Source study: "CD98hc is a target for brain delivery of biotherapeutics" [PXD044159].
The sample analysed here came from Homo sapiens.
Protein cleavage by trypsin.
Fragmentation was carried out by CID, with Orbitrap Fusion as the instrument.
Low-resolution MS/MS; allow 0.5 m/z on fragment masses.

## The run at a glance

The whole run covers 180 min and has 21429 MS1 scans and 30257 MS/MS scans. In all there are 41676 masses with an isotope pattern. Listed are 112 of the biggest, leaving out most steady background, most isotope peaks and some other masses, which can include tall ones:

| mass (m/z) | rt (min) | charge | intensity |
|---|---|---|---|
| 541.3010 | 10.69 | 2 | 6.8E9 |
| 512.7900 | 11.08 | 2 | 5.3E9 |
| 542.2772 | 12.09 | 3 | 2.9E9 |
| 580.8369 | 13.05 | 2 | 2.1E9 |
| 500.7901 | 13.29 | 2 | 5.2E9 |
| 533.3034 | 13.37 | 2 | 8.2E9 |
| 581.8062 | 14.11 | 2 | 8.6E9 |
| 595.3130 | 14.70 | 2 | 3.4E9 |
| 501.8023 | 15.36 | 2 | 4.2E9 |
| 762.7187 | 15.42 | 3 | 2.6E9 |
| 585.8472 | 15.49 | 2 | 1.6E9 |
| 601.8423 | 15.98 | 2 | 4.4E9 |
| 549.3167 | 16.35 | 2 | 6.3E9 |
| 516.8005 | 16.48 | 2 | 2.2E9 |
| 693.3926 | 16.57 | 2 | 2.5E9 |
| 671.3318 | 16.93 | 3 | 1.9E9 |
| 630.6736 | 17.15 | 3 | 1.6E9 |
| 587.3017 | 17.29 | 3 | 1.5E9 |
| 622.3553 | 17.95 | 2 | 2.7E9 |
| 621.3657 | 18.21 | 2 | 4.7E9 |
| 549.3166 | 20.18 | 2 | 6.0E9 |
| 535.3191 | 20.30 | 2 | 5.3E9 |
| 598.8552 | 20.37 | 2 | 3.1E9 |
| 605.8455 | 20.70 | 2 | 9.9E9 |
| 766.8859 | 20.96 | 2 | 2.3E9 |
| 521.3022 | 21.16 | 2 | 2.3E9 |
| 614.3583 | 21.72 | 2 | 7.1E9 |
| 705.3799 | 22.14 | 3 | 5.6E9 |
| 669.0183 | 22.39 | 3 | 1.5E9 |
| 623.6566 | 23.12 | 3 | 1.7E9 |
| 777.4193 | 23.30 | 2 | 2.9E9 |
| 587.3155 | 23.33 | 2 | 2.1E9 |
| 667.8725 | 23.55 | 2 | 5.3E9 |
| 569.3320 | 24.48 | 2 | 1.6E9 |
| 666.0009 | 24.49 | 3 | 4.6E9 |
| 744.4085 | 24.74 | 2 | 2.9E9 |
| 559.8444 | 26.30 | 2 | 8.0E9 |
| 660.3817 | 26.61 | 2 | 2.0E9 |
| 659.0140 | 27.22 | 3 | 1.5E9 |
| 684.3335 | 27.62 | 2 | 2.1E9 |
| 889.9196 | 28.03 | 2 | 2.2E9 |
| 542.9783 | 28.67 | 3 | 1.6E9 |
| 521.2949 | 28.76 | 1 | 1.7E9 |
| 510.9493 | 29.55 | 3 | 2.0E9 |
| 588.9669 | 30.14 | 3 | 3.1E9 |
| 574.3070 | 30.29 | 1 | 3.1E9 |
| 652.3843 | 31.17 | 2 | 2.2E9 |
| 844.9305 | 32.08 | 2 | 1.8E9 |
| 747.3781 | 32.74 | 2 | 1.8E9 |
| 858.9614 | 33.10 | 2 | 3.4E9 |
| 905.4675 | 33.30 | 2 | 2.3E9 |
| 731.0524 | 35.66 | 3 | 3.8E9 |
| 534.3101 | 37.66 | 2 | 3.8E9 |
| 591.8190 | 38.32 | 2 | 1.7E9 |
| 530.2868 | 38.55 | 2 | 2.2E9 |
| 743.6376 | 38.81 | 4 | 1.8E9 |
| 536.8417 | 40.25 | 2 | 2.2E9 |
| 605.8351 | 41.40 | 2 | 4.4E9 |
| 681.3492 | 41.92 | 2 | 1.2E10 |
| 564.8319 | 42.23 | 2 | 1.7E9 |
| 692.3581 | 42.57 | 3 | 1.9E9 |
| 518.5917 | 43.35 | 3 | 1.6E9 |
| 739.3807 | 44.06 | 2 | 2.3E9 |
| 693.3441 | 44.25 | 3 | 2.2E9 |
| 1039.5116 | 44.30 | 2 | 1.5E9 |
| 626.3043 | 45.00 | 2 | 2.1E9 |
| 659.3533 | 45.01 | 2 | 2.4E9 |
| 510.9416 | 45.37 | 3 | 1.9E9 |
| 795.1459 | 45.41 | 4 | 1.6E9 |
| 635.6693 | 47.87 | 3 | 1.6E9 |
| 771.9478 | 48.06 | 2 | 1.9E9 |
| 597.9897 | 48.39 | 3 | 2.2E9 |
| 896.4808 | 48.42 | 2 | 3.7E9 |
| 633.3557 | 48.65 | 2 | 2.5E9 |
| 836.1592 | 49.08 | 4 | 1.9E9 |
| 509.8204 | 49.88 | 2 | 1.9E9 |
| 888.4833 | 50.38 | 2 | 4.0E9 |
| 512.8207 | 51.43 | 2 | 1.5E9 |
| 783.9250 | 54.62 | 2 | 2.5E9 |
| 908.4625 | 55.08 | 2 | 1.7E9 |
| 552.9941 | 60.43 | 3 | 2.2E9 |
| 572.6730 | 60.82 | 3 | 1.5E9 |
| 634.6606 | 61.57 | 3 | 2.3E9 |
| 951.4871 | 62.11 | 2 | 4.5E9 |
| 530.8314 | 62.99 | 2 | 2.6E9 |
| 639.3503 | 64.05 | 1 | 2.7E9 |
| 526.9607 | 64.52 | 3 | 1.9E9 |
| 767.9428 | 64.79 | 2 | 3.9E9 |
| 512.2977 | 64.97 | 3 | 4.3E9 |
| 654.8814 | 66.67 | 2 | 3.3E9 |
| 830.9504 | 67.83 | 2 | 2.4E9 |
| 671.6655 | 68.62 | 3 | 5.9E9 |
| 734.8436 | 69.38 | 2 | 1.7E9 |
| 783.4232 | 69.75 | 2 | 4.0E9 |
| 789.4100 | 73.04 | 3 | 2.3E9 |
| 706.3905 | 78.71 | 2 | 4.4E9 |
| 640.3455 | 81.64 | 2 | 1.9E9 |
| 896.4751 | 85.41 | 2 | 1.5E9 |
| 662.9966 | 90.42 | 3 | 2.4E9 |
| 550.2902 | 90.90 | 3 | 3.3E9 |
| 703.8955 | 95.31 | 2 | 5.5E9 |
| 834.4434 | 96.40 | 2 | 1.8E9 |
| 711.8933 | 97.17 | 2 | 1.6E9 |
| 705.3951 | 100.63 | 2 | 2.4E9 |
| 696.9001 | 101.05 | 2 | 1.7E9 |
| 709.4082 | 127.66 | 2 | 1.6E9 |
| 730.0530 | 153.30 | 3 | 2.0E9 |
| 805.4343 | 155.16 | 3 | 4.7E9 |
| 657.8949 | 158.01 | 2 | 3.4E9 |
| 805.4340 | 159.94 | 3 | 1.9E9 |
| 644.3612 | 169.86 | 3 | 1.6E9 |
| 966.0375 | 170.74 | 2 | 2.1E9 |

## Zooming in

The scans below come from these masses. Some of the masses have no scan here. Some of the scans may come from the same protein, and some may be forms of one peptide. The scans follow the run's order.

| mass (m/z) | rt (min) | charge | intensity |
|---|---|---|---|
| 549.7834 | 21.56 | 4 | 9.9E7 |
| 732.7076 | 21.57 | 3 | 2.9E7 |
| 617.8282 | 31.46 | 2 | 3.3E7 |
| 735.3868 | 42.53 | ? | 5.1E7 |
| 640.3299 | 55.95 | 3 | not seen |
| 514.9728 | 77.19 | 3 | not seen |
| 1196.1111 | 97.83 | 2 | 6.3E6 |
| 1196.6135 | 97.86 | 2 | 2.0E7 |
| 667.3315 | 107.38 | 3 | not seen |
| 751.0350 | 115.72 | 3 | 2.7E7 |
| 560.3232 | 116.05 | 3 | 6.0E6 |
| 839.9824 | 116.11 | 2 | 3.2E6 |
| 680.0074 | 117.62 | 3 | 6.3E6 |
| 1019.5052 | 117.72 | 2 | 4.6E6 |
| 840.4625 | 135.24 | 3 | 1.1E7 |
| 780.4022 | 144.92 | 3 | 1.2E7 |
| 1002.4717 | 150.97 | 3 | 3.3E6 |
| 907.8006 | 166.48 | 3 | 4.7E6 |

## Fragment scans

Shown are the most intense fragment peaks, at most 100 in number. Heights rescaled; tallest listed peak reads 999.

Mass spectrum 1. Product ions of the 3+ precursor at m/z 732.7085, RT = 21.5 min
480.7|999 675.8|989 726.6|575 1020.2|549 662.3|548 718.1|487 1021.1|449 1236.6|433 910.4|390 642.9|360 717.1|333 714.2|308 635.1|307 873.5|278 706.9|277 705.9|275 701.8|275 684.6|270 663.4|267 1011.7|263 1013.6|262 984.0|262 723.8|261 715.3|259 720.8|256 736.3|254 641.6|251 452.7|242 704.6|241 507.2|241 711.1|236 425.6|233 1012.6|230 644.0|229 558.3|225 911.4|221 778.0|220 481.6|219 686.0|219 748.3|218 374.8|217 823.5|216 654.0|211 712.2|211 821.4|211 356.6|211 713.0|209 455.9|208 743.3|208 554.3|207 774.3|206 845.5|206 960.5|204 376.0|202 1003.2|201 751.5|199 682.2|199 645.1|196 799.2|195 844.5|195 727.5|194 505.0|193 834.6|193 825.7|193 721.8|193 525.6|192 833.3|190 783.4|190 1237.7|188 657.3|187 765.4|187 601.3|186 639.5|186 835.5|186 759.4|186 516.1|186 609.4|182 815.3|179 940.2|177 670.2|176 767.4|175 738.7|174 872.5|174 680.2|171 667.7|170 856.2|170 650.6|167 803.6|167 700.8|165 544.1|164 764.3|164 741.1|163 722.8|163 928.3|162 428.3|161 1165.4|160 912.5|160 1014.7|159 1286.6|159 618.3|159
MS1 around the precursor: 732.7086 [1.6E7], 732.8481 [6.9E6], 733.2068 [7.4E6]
Identified fragments:
507.2: y2 +MK(tmt)
635.1: y3 +Q
736.3: y4 +T
873.5: y5 +H
1236.6: y8 +AYE
748.3: b5
960.5: b7 +PD
480.7: b7^2
662.3: b10^2 +AYE
845.5: b6 or b13^2
1237.7: y8+i
Top hit: (tmt)-SSTSRPDAYEHTQMK(tmt)
Posterior probability: 99%
Alternative assignments: none in contention
From: B-cell receptor-associated protein 29 (BCAP29, Q9UHQ4)

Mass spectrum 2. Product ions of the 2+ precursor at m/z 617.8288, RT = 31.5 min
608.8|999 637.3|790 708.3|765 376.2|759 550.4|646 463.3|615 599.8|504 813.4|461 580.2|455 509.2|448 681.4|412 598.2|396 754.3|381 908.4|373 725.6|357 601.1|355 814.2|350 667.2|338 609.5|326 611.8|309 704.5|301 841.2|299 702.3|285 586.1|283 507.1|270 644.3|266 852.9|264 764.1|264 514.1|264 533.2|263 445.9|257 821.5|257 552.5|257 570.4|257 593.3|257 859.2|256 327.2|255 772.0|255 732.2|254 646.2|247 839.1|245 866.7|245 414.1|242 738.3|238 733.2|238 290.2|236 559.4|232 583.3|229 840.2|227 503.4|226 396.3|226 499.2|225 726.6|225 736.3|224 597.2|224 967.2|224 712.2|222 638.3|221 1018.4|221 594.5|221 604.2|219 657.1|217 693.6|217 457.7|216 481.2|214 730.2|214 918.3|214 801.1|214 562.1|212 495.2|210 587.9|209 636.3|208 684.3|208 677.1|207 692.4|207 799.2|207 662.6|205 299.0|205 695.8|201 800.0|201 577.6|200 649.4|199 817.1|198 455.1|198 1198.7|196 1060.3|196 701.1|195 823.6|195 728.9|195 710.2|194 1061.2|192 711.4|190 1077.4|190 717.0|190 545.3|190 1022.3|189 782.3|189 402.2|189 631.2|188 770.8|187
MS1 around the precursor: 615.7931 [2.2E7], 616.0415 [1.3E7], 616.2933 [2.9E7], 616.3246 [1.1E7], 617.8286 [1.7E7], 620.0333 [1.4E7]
Identified fragments:
376.2: y1 +K(tmt)
463.3: y2 +S
550.4: y3 +S
637.3: y4 +S
708.3: y5 +A
821.5: y6 +I
908.4: y7 +S
327.2: b2 +YY
414.1: b3 +S
598.2: b5 +IA
533.2: y3-NH3
509.2: b4-H2O
580.2: b5-H2O
667.2: b6-H2O
754.3: b7-H2O
299.0: a2
608.8: precursor-H2O^2
638.3: y4+i
Top hit: YYSIASSSK(tmt)
Posterior probability: 99%
Alternative assignments: none in contention
From: NADPH--cytochrome P450 reductase (POR, P16435)

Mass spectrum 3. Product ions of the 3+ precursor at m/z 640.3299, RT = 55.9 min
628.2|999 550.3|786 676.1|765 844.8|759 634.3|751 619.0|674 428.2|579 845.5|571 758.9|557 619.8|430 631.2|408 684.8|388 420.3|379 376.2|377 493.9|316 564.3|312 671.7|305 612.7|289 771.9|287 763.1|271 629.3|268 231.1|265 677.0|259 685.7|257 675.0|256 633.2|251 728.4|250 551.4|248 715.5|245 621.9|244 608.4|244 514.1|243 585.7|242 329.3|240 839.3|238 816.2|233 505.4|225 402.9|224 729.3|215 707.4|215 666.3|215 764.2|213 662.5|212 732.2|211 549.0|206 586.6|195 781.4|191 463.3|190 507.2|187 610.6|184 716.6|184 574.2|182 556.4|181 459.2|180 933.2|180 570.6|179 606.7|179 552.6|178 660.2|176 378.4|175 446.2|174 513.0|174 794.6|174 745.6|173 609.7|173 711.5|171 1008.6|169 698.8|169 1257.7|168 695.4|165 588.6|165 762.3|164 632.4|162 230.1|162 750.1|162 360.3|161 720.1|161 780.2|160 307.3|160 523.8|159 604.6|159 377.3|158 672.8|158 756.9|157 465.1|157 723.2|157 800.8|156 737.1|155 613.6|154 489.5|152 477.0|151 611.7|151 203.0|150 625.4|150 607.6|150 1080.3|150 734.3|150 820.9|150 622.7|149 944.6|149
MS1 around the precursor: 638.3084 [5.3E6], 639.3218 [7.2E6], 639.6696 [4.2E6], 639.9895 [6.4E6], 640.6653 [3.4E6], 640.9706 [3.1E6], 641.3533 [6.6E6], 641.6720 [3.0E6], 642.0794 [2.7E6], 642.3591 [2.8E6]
Identified fragments:
376.2: y1 +K(tmt)
839.3: y5
420.3: y5^2
493.9: y6^2 +F
550.3: y7^2 +L
671.7: y10^2 +ATA
715.5: y11^2 +S
758.9: y12^2 +S
844.8: y14^2 +GD
231.1: b2 +TE
203.0: a2
634.3: precursor-H2O^3
Top hit: TEGDSSATALFPQTHK(tmt)
Posterior probability: 99%
Alternative assignments: none in contention
From: Ankyrin-2 (ANK2, Q01484)

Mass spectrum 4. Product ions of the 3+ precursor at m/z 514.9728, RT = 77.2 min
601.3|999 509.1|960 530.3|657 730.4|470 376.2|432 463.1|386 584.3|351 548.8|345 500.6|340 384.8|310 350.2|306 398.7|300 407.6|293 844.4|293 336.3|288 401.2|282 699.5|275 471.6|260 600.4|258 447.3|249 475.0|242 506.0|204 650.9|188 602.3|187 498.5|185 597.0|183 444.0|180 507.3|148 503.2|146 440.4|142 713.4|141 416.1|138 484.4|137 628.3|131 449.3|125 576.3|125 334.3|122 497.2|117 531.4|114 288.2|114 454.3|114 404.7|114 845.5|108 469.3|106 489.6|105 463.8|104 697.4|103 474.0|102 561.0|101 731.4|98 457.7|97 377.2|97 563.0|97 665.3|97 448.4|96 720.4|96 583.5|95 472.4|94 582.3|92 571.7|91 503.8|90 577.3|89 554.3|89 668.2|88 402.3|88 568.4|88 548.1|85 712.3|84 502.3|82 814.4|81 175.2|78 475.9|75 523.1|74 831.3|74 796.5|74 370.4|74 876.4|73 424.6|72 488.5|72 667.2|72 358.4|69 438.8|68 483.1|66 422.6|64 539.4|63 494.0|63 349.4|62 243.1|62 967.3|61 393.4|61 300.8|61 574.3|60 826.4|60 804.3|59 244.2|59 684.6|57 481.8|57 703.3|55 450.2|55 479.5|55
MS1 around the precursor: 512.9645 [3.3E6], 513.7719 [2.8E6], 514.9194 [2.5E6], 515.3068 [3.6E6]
Identified fragments:
175.2: y1 +R
288.2: y2 +L
401.2: y3 +L
530.3: y4 +E
601.3: y5 +A
730.4: y6 +E
844.4: y7 +N
600.4: b3 +K(tmt)LE
300.8: b3^2
699.5: b4 +V
350.2: b4^2
507.3: b7^2 +NEA
571.7: b8^2 +E
628.3: b9^2 +L
826.4: y7-H2O
454.3: b2-NH3
796.5: b5-NH3
584.3: y10-H2O^2 or y5-NH3
509.1: precursor-H2O^3
402.3: y3+i
531.4: y4+i
602.3: y5+i
731.4: y6+i
845.5: y7+i
Top hit: K(tmt)LEVNEAELLR
Posterior probability: 85%
Alternative assignments: (tmt)-KLEVNEAELLR (prob. 10%)
From: Caveolae-associated protein 1 (CAVIN1, Q6NZI2)

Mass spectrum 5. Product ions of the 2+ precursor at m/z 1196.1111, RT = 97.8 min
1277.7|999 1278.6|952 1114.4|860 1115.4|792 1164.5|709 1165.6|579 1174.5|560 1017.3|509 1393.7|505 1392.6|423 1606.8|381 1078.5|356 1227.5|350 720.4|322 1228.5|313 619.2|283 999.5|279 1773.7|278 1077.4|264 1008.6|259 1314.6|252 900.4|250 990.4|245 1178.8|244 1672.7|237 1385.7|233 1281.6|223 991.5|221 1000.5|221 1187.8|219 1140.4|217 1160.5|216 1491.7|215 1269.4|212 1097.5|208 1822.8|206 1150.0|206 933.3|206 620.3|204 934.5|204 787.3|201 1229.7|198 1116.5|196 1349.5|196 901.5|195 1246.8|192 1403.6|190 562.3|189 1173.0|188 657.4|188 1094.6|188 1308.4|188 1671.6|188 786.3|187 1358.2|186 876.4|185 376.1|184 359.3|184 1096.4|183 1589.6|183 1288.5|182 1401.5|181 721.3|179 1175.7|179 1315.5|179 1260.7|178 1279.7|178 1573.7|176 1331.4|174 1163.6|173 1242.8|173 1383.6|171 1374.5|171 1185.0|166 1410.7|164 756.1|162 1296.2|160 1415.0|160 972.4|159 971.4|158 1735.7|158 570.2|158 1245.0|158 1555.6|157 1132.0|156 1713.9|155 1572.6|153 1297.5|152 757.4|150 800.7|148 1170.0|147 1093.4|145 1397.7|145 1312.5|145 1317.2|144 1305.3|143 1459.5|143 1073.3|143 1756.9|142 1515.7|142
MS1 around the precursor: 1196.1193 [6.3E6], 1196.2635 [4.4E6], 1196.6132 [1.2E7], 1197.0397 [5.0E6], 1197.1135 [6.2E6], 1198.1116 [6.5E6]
Identified fragments:
376.1: y1 +K(tmt)
562.3: y2 +W
619.2: y3 +G
720.4: y4 +T
876.4: y6 +GV
990.4: y8 +GG
1077.4: y9 +S
1164.5: y10 +S
1277.7: y11 +I
1392.6: y12 +D
1491.7: y13 +V
1017.3: y18^2
570.2: b3 +(tmt)-EPN
657.4: b4 +S
786.3: b5 +E
900.4: b6 +N
999.5: b7 +V
1114.4: b8 +D
1227.5: b9 +I
1314.6: b10 +S
1401.5: b11 +S
1515.7: b13 +GG
1096.4: b8-H2O
1097.5: b8-NH3
1297.5: b10-NH3
1383.6: b11-H2O
1555.6: b14-NH3
971.4: a7
721.3: y4+i
1000.5: b7+i
1165.6: y10+i
1228.5: b9+i
1278.6: y11+i
1315.5: b10+i
Top hit: (tmt)-EPNSENVDISSGGGVTGWK(tmt)
Posterior probability: 99%
Alternative assignments: none in contention
From: Ras-related protein Rab-10 (RAB10, P61026)

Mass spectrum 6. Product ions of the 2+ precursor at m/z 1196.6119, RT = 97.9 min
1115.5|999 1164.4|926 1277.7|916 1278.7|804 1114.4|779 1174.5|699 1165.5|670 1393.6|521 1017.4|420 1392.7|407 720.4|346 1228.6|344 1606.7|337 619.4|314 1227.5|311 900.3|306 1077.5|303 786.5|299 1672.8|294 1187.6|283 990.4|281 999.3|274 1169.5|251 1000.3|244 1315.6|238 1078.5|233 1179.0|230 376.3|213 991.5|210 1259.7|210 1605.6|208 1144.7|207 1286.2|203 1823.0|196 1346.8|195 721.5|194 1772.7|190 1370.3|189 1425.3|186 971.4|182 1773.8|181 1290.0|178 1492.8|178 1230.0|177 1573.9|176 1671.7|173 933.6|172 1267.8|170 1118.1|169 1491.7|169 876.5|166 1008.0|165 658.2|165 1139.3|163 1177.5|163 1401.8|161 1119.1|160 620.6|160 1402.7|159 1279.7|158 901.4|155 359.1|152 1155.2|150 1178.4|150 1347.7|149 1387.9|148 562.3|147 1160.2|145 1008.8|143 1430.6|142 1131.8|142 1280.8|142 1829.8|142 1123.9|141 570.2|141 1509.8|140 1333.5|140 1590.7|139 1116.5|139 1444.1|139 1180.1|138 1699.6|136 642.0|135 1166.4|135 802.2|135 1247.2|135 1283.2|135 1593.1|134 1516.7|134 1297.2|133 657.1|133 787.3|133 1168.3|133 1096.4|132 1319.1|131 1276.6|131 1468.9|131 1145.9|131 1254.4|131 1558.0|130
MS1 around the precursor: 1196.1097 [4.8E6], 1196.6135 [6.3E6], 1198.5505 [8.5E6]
Against scan 5, this peptide measures about 1.00 Da heavier. Recurring here: scan 5's y6, y8, y9, y10, y11, y12, y13 and y18^2.
Identified fragments:
376.3: y1 +K(tmt)
562.3: y2 +W
619.4: y3 +G
720.4: y4 +T
876.5: y6 +GV
933.6: y7 +G
990.4: y8 +G
1077.5: y9 +S
1164.4: y10 +S
1277.7: y11 +I
1392.7: y12 +D
1491.7: y13 +V
1606.7: y14 +N(deam)
1823.0: y16 +SE
1017.4: y18^2 +PN
359.1: b1 +(tmt)-E
570.2: b3 +PN
786.5: b5 +SE
901.4: b6 +N(deam)
1115.5: b8 +VD
1228.6: b9 +I
1315.6: b10 +S
1516.7: b13 +SGG
1672.8: b15 +GV
1259.7: y11-H2O
1187.6: precursor-H2O^2
620.6: y3+i
721.5: y4+i
787.3: b5+i
991.5: y8+i
1078.5: y9+i
1116.5: b8+i
1165.5: y10+i
1278.7: y11+i
1492.8: y13+i
Top hit: (tmt)-EPNSEN(deam)VDISSGGGVTGWK(tmt)
Posterior probability: 65%
Alternative assignments: (tmt)-EPN(deam)SENVDISSGGGVTGWK(tmt) (prob. 15%); another sequence or form (prob. 20%)
From: Ras-related protein Rab-10 (RAB10, P61026)

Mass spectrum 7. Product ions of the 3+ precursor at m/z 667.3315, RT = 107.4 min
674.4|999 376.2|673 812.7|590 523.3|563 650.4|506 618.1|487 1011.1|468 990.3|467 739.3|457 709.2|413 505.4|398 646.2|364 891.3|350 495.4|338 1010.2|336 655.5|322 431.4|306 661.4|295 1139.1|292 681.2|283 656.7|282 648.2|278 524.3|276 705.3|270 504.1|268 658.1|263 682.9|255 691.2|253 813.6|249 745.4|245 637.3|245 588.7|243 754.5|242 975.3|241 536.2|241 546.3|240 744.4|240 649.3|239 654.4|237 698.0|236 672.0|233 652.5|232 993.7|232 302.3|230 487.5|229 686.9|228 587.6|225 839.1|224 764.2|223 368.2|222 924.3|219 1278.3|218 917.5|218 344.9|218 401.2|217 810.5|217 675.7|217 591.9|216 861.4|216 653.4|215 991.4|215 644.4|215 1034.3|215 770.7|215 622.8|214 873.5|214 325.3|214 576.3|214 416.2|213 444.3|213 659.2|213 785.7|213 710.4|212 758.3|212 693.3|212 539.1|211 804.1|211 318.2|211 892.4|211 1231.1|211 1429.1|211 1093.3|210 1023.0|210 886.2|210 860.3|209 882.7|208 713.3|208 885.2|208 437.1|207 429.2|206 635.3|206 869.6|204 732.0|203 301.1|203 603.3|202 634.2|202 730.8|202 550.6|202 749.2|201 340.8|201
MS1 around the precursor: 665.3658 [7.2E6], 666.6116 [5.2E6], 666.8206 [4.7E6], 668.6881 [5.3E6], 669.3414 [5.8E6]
Identified fragments:
376.2: y1 +K(tmt)
523.3: y2 +F
709.2: y4 +GE
1010.2: y7 +GDE
648.2: y9^2 +WV
618.1: b3 +(tmt)-DC(cam)I
705.3: b4 +S
891.3: b5 +W
990.3: b6 +V
495.4: b6^2
646.2: b9^2 +GDE
674.4: b10^2 +G
739.3: b11^2 +E
812.7: b12^2 +F
634.2: y3-H2O
661.4: precursor-H2O^3
892.4: b5+i
991.4: b6+i
Top hit: (tmt)-DC(cam)ISWVGDEGEFK(tmt)
Posterior probability: 99%
Alternative assignments: none in contention
From: GA-binding protein alpha chain (GABPA, Q06546)

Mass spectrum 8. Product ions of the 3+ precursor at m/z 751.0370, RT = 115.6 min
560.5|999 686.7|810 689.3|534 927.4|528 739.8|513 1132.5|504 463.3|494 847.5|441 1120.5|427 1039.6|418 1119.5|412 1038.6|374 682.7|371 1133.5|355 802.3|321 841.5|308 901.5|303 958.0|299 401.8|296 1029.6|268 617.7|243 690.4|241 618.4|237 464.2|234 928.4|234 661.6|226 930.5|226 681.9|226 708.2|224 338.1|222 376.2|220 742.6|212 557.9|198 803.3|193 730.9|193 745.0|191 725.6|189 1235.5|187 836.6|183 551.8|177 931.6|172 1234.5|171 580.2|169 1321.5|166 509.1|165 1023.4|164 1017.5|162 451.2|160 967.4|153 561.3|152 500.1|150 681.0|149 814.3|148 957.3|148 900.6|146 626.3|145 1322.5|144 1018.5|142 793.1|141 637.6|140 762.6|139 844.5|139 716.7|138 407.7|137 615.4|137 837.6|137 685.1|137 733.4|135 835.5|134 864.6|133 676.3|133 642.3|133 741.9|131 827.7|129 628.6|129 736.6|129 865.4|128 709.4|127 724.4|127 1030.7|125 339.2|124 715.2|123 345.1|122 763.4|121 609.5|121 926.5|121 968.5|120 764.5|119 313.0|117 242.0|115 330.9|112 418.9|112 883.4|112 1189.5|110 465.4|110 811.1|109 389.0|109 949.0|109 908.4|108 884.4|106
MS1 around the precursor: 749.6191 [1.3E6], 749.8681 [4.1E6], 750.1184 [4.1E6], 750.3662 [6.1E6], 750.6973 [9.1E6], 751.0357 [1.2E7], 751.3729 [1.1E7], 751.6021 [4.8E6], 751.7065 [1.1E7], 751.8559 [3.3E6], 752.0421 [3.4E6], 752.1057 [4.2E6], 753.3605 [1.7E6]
Identified fragments:
338.1: y2 +YR
451.2: y3 +L
580.2: y4 +E
1119.5: y8
560.5: y8^2
1234.5: y9 +D
617.7: y9^2
661.6: y10^2 +S
725.6: y11^2 +Q
689.3: b5
802.3: b6 +L
930.5: b7 +Q
1017.5: b8 +S
509.1: b8^2
1132.5: b9 +D
615.4: b10^2 +P
708.2: y5 or b11^2
745.0: precursor-H2O^3
803.3: b6+i
931.6: b7+i
1133.5: b9+i
Top hit: (tmt)-EGMAALQSDPWQQELYR
Posterior probability: 99%
Alternative assignments: none in contention
From: Very long-chain specific acyl-CoA dehydrogenase, mitochondrial (ACADVL, P49748)

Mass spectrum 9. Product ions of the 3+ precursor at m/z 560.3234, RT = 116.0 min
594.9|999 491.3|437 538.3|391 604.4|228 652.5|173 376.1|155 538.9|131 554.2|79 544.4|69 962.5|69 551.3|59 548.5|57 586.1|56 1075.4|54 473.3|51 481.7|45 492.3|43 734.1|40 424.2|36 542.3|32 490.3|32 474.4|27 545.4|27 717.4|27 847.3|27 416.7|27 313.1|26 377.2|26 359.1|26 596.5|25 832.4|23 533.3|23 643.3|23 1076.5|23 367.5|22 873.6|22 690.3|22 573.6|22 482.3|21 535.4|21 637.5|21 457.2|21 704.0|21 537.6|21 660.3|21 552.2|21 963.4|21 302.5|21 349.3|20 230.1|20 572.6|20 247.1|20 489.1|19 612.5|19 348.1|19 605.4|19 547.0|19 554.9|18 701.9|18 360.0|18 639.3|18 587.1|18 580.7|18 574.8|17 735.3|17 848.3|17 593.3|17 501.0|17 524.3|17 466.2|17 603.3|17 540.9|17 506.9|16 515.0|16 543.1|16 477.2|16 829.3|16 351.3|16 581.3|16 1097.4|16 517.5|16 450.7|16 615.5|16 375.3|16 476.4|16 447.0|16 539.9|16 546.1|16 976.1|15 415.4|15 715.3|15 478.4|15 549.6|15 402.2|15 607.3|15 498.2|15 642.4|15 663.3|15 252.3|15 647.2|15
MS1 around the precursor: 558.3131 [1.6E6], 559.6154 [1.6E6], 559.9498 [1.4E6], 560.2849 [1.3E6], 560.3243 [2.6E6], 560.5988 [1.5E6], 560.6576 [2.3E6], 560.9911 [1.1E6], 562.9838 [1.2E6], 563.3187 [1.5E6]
Identified fragments:
376.1: y1 +K(tmt)
491.3: y2 +D
604.4: y3 +L
717.4: y4 +L
832.4: y5 +D
847.3: b8
424.2: b8^2
962.5: b9 +D
481.7: b9^2
1075.4: b10 +L
538.3: b10^2
594.9: b11^2 +L
652.5: b12^2 +D
377.2: y1+i
492.3: y2+i
605.4: y3+i
848.3: b8+i
963.4: b9+i
1076.5: b10+i
Top hit: HLVSPEALDLLDK(tmt)
Posterior probability: 99%
Alternative assignments: none in contention
From: Casein kinase II subunit alpha' (CSNK2A2, P19784)

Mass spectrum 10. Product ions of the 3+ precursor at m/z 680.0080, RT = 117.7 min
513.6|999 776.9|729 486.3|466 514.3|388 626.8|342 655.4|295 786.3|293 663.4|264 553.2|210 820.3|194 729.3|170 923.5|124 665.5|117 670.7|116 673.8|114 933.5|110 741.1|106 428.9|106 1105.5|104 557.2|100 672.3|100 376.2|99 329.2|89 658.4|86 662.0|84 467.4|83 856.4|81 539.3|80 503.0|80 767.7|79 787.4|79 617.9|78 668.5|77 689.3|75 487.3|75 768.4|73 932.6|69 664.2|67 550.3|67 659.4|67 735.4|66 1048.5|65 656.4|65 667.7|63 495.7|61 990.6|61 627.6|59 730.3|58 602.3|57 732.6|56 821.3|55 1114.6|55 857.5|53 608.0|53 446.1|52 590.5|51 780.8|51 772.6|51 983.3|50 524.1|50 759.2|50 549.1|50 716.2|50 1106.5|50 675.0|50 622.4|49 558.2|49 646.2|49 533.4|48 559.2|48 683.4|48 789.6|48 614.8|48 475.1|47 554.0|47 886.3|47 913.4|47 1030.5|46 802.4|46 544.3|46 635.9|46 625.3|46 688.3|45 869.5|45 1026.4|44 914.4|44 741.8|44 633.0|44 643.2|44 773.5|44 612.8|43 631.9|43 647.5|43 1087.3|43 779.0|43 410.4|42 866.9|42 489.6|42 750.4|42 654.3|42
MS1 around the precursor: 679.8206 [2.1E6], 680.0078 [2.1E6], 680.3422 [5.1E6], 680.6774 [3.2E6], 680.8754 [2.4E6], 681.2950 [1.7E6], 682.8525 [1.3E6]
Identified fragments:
486.3: y4
557.2: y5 +A
672.3: y6 +D
729.3: y7 +G
786.3: y8 +G
467.4: y9^2 +F
495.7: y10^2 +G
475.1: b3 +(tmt)-ASS
689.3: b5 +DV
820.3: b6 +M
1048.5: b8 +LN(deam)
626.8: b10^2 +GF
741.1: b13^2 +GGD
776.9: b14^2 +A
539.3: y5-H2O
1030.5: b8-H2O
923.5: b17-H2O^2
553.2: y11^2 or b9^2
655.4: b11^2 or y6-NH3
933.5: y9 or b7
1105.5: y11 or b9
487.3: y4+i
558.2: y5+i
730.3: y7+i
787.4: y8+i
821.3: b6+i
Top hit: (tmt)-ASSDVMLN(deam)GFGGDAPTLR
Posterior probability: 98%
Alternative assignments: none in contention
From: Ankyrin-2 (ANK2, Q01484)

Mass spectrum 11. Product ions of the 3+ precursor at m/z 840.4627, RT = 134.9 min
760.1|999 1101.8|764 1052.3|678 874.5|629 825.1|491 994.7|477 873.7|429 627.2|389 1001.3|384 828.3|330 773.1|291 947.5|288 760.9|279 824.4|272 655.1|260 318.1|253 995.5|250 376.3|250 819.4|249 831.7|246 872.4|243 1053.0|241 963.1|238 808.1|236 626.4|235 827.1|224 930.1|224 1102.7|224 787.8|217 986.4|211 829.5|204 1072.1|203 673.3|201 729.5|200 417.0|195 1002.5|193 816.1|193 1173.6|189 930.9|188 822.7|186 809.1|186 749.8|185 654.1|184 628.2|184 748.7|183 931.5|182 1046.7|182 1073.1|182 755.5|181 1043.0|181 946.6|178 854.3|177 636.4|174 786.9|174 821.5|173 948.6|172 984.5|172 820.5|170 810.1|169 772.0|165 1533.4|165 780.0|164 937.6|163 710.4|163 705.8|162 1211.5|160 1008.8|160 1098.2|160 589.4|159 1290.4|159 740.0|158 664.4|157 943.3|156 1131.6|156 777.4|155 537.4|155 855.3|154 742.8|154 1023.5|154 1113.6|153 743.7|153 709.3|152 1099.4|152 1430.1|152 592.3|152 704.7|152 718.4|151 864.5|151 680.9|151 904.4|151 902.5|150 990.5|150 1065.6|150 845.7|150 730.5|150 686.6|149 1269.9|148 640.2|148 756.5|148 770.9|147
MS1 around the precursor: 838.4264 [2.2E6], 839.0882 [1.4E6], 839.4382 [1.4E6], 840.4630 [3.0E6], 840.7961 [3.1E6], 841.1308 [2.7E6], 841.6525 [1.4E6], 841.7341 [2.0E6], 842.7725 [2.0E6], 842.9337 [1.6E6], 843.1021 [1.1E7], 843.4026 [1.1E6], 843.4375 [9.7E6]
Identified fragments:
627.2: y5
984.5: y6 +K(tmt)
655.1: y10^2
760.1: y12^2 +PL
824.4: y13^2 +E
873.7: y14^2 +V
994.7: y16^2 +QL
1052.3: y17^2 +D
1101.8: y18^2 +V
318.1: b3 +M(ox)GL
872.4: b8
1001.3: b9 +E
1211.5: b11 +PL
995.5: b17^2
628.2: y5+i
1002.5: b9+i
Top hit: M(ox)GLVDQLVEPLGPGLK(tmt)PPEER
Posterior probability: 99%
Alternative assignments: none in contention
From: Trifunctional enzyme subunit alpha, mitochondrial (HADHA, P40939)

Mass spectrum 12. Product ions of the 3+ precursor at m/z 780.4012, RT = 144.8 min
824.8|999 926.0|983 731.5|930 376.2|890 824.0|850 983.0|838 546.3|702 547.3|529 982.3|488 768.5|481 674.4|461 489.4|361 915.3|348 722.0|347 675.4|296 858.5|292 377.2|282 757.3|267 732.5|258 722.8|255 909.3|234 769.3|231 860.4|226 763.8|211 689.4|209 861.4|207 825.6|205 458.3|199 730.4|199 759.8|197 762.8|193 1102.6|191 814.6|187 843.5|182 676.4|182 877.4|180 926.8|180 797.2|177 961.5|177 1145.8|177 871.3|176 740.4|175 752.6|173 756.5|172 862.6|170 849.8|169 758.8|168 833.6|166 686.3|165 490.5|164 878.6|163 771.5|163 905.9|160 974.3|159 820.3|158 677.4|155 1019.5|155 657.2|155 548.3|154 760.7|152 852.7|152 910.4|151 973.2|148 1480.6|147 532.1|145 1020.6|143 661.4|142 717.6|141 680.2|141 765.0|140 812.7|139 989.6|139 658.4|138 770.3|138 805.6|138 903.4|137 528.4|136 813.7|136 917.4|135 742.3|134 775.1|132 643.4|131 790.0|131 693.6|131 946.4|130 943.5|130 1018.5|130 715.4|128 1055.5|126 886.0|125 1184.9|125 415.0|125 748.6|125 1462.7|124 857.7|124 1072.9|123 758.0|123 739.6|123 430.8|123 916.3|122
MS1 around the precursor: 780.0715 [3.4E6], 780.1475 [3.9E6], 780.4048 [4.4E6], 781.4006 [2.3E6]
Identified fragments:
376.2: y1 +K(tmt)
489.4: y2 +L
546.3: y3 +G
674.4: y4 +Q
860.4: y5 +W
961.5: y6 +T
740.4: b11^2
833.6: b12^2 +W
926.0: b14^2 +QG
982.3: b15^2 +L
943.5: y6-H2O
731.5: b11-H2O^2
377.2: y1+i
Top hit: (tmt)-N(deam)DALEM(ox)VEETTWQGLK(tmt)
Posterior probability: 55%
Alternative assignments: (tmt)-NDALEM(ox)VEETTWQGLK(tmt) selected as M+1 (prob. 5%); another sequence or form (prob. 40%)
From: Very long-chain specific acyl-CoA dehydrogenase, mitochondrial (ACADVL, P49748), if the peptide is right

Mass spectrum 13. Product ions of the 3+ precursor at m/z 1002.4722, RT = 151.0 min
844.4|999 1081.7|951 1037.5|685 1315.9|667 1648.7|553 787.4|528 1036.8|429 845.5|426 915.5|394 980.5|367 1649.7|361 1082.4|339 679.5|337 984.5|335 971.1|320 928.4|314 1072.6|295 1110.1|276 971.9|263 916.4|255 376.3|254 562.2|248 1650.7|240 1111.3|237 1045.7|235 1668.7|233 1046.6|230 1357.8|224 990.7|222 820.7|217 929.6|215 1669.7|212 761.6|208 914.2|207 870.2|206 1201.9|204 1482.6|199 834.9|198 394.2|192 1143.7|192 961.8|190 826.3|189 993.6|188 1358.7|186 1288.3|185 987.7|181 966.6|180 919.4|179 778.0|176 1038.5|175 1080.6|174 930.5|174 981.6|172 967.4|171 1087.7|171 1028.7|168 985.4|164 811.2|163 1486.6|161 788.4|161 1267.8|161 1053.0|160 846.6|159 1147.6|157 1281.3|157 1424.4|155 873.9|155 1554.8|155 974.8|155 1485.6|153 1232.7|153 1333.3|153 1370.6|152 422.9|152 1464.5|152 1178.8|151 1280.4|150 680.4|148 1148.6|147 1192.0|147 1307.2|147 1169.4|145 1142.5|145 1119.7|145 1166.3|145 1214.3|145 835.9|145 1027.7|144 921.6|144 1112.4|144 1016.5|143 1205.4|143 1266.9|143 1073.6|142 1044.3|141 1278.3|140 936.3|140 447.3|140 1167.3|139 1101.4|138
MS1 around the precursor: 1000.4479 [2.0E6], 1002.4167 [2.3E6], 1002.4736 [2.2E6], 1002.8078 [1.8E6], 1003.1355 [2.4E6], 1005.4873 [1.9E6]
Identified fragments:
376.3: y1 +K(tmt)
562.2: y2 +W
787.4: y4 +PQ
394.2: y4^2
844.4: y5 +G
422.9: y5^2
915.5: y6 +A
1147.6: y8 +TM
1357.8: y10 +PL
679.5: y10^2
1143.7: y18^2
1485.6: b11
1648.7: b12 +Y
980.5: b15^2 +PLT
1081.7: b17^2 +MA
1110.1: b18^2 +G
1315.9: b21^2 +PQW
788.4: y4+i
845.5: y5+i
916.4: y6+i
1358.7: y10+i
1486.6: b11+i
1649.7: b12+i
Top hit: (tmt)-MTEEFDEDSGDYPLTMAGPQWK(tmt)
Posterior probability: 99%
Alternative assignments: none in contention
From: Cohesin subunit SA-2 (STAG2, Q8N3U4)

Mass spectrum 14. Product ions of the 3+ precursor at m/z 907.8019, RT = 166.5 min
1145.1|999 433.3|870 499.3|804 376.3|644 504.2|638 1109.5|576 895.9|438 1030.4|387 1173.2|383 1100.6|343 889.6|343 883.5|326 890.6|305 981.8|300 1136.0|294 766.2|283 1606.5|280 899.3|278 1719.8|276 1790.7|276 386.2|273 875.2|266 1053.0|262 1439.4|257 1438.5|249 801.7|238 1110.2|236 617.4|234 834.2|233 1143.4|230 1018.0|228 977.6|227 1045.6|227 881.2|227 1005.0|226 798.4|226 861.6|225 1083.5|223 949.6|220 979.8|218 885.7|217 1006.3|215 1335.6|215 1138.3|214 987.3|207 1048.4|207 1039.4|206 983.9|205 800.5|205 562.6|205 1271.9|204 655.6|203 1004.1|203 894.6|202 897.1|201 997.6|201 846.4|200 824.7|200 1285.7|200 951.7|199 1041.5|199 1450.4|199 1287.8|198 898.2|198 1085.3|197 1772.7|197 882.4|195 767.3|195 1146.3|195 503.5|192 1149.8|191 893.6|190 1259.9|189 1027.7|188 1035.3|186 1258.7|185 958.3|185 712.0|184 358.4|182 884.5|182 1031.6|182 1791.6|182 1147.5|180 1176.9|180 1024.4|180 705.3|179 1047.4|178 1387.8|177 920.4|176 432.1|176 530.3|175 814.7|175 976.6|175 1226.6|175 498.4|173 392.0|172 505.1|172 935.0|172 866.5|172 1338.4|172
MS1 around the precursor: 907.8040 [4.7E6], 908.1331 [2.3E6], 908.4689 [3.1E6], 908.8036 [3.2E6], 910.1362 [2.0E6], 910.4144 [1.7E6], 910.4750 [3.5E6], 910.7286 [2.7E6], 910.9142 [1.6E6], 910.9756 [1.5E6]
Identified fragments:
376.3: y1 +K(tmt)
433.3: y2 +G
504.2: y3 +A
617.4: y4 +L
1335.6: y10
846.4: y13^2 +LQD
920.4: y14^2 +F
386.2: b2 +(tmt)-GV
499.3: b3 +I
883.5: b7
1271.9: b10 +FLQ
1053.0: b17^2
1109.5: b18^2 +L
1145.1: b19^2 +A
1173.2: b20^2 +G
1100.6: b18-H2O^2
976.6: y7 or y15^2
505.1: y3+i
884.5: b7+i
Top hit: (tmt)-GVIPSSLFLQDDEDDDELAGK(tmt)
Posterior probability: 99%
Alternative assignments: none in contention
From: Wolframin (WFS1, O76024)

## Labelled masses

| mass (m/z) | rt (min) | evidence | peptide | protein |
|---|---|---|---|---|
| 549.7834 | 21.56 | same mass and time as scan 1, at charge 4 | (tmt)-SSTSRPDAYEHTQMK(tmt) | BCAP29 |
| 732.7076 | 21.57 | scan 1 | (tmt)-SSTSRPDAYEHTQMK(tmt) | BCAP29 |
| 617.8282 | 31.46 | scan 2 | YYSIASSSK(tmt) | POR |
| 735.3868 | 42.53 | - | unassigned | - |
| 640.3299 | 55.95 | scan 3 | TEGDSSATALFPQTHK(tmt) | ANK2 |
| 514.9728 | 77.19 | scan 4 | K(tmt)LEVNEAELLR (site uncertain) | CAVIN1 |
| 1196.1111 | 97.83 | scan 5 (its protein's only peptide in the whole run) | (tmt)-EPNSENVDISSGGGVTGWK(tmt) | RAB10 (rests on one peptide) |
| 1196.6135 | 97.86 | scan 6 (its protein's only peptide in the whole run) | (tmt)-EPNSEN(deam)VDISSGGGVTGWK(tmt) (site uncertain) | RAB10 (rests on one peptide) |
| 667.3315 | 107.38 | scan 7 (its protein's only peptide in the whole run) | (tmt)-DC(cam)ISWVGDEGEFK(tmt) | GABPA (rests on one peptide) |
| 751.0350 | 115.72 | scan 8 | (tmt)-EGMAALQSDPWQQELYR | ACADVL |
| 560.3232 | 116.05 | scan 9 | HLVSPEALDLLDK(tmt) | CSNK2A2 |
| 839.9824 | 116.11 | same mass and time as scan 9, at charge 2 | HLVSPEALDLLDK(tmt) | CSNK2A2 |
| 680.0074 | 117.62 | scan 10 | (tmt)-ASSDVMLN(deam)GFGGDAPTLR | ANK2 |
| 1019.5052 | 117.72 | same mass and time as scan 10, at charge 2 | (tmt)-ASSDVMLN(deam)GFGGDAPTLR | ANK2 |
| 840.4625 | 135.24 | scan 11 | M(ox)GLVDQLVEPLGPGLK(tmt)PPEER | HADHA |
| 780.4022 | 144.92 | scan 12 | (tmt)-N(deam)DALEM(ox)VEETTWQGLK(tmt) (uncertain) | ACADVL, if the peptide is right |
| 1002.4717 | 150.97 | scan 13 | (tmt)-MTEEFDEDSGDYPLTMAGPQWK(tmt) | STAG2 |
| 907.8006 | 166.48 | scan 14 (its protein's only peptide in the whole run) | (tmt)-GVIPSSLFLQDDEDDDELAGK(tmt) | WFS1 (rests on one peptide) |

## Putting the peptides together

- Scans 3 and 10: 2 peptides of Ankyrin-2 (ANK2, Q01484). These scans cover residues 1242-1259 and 3731-3746 of its 3957 residues.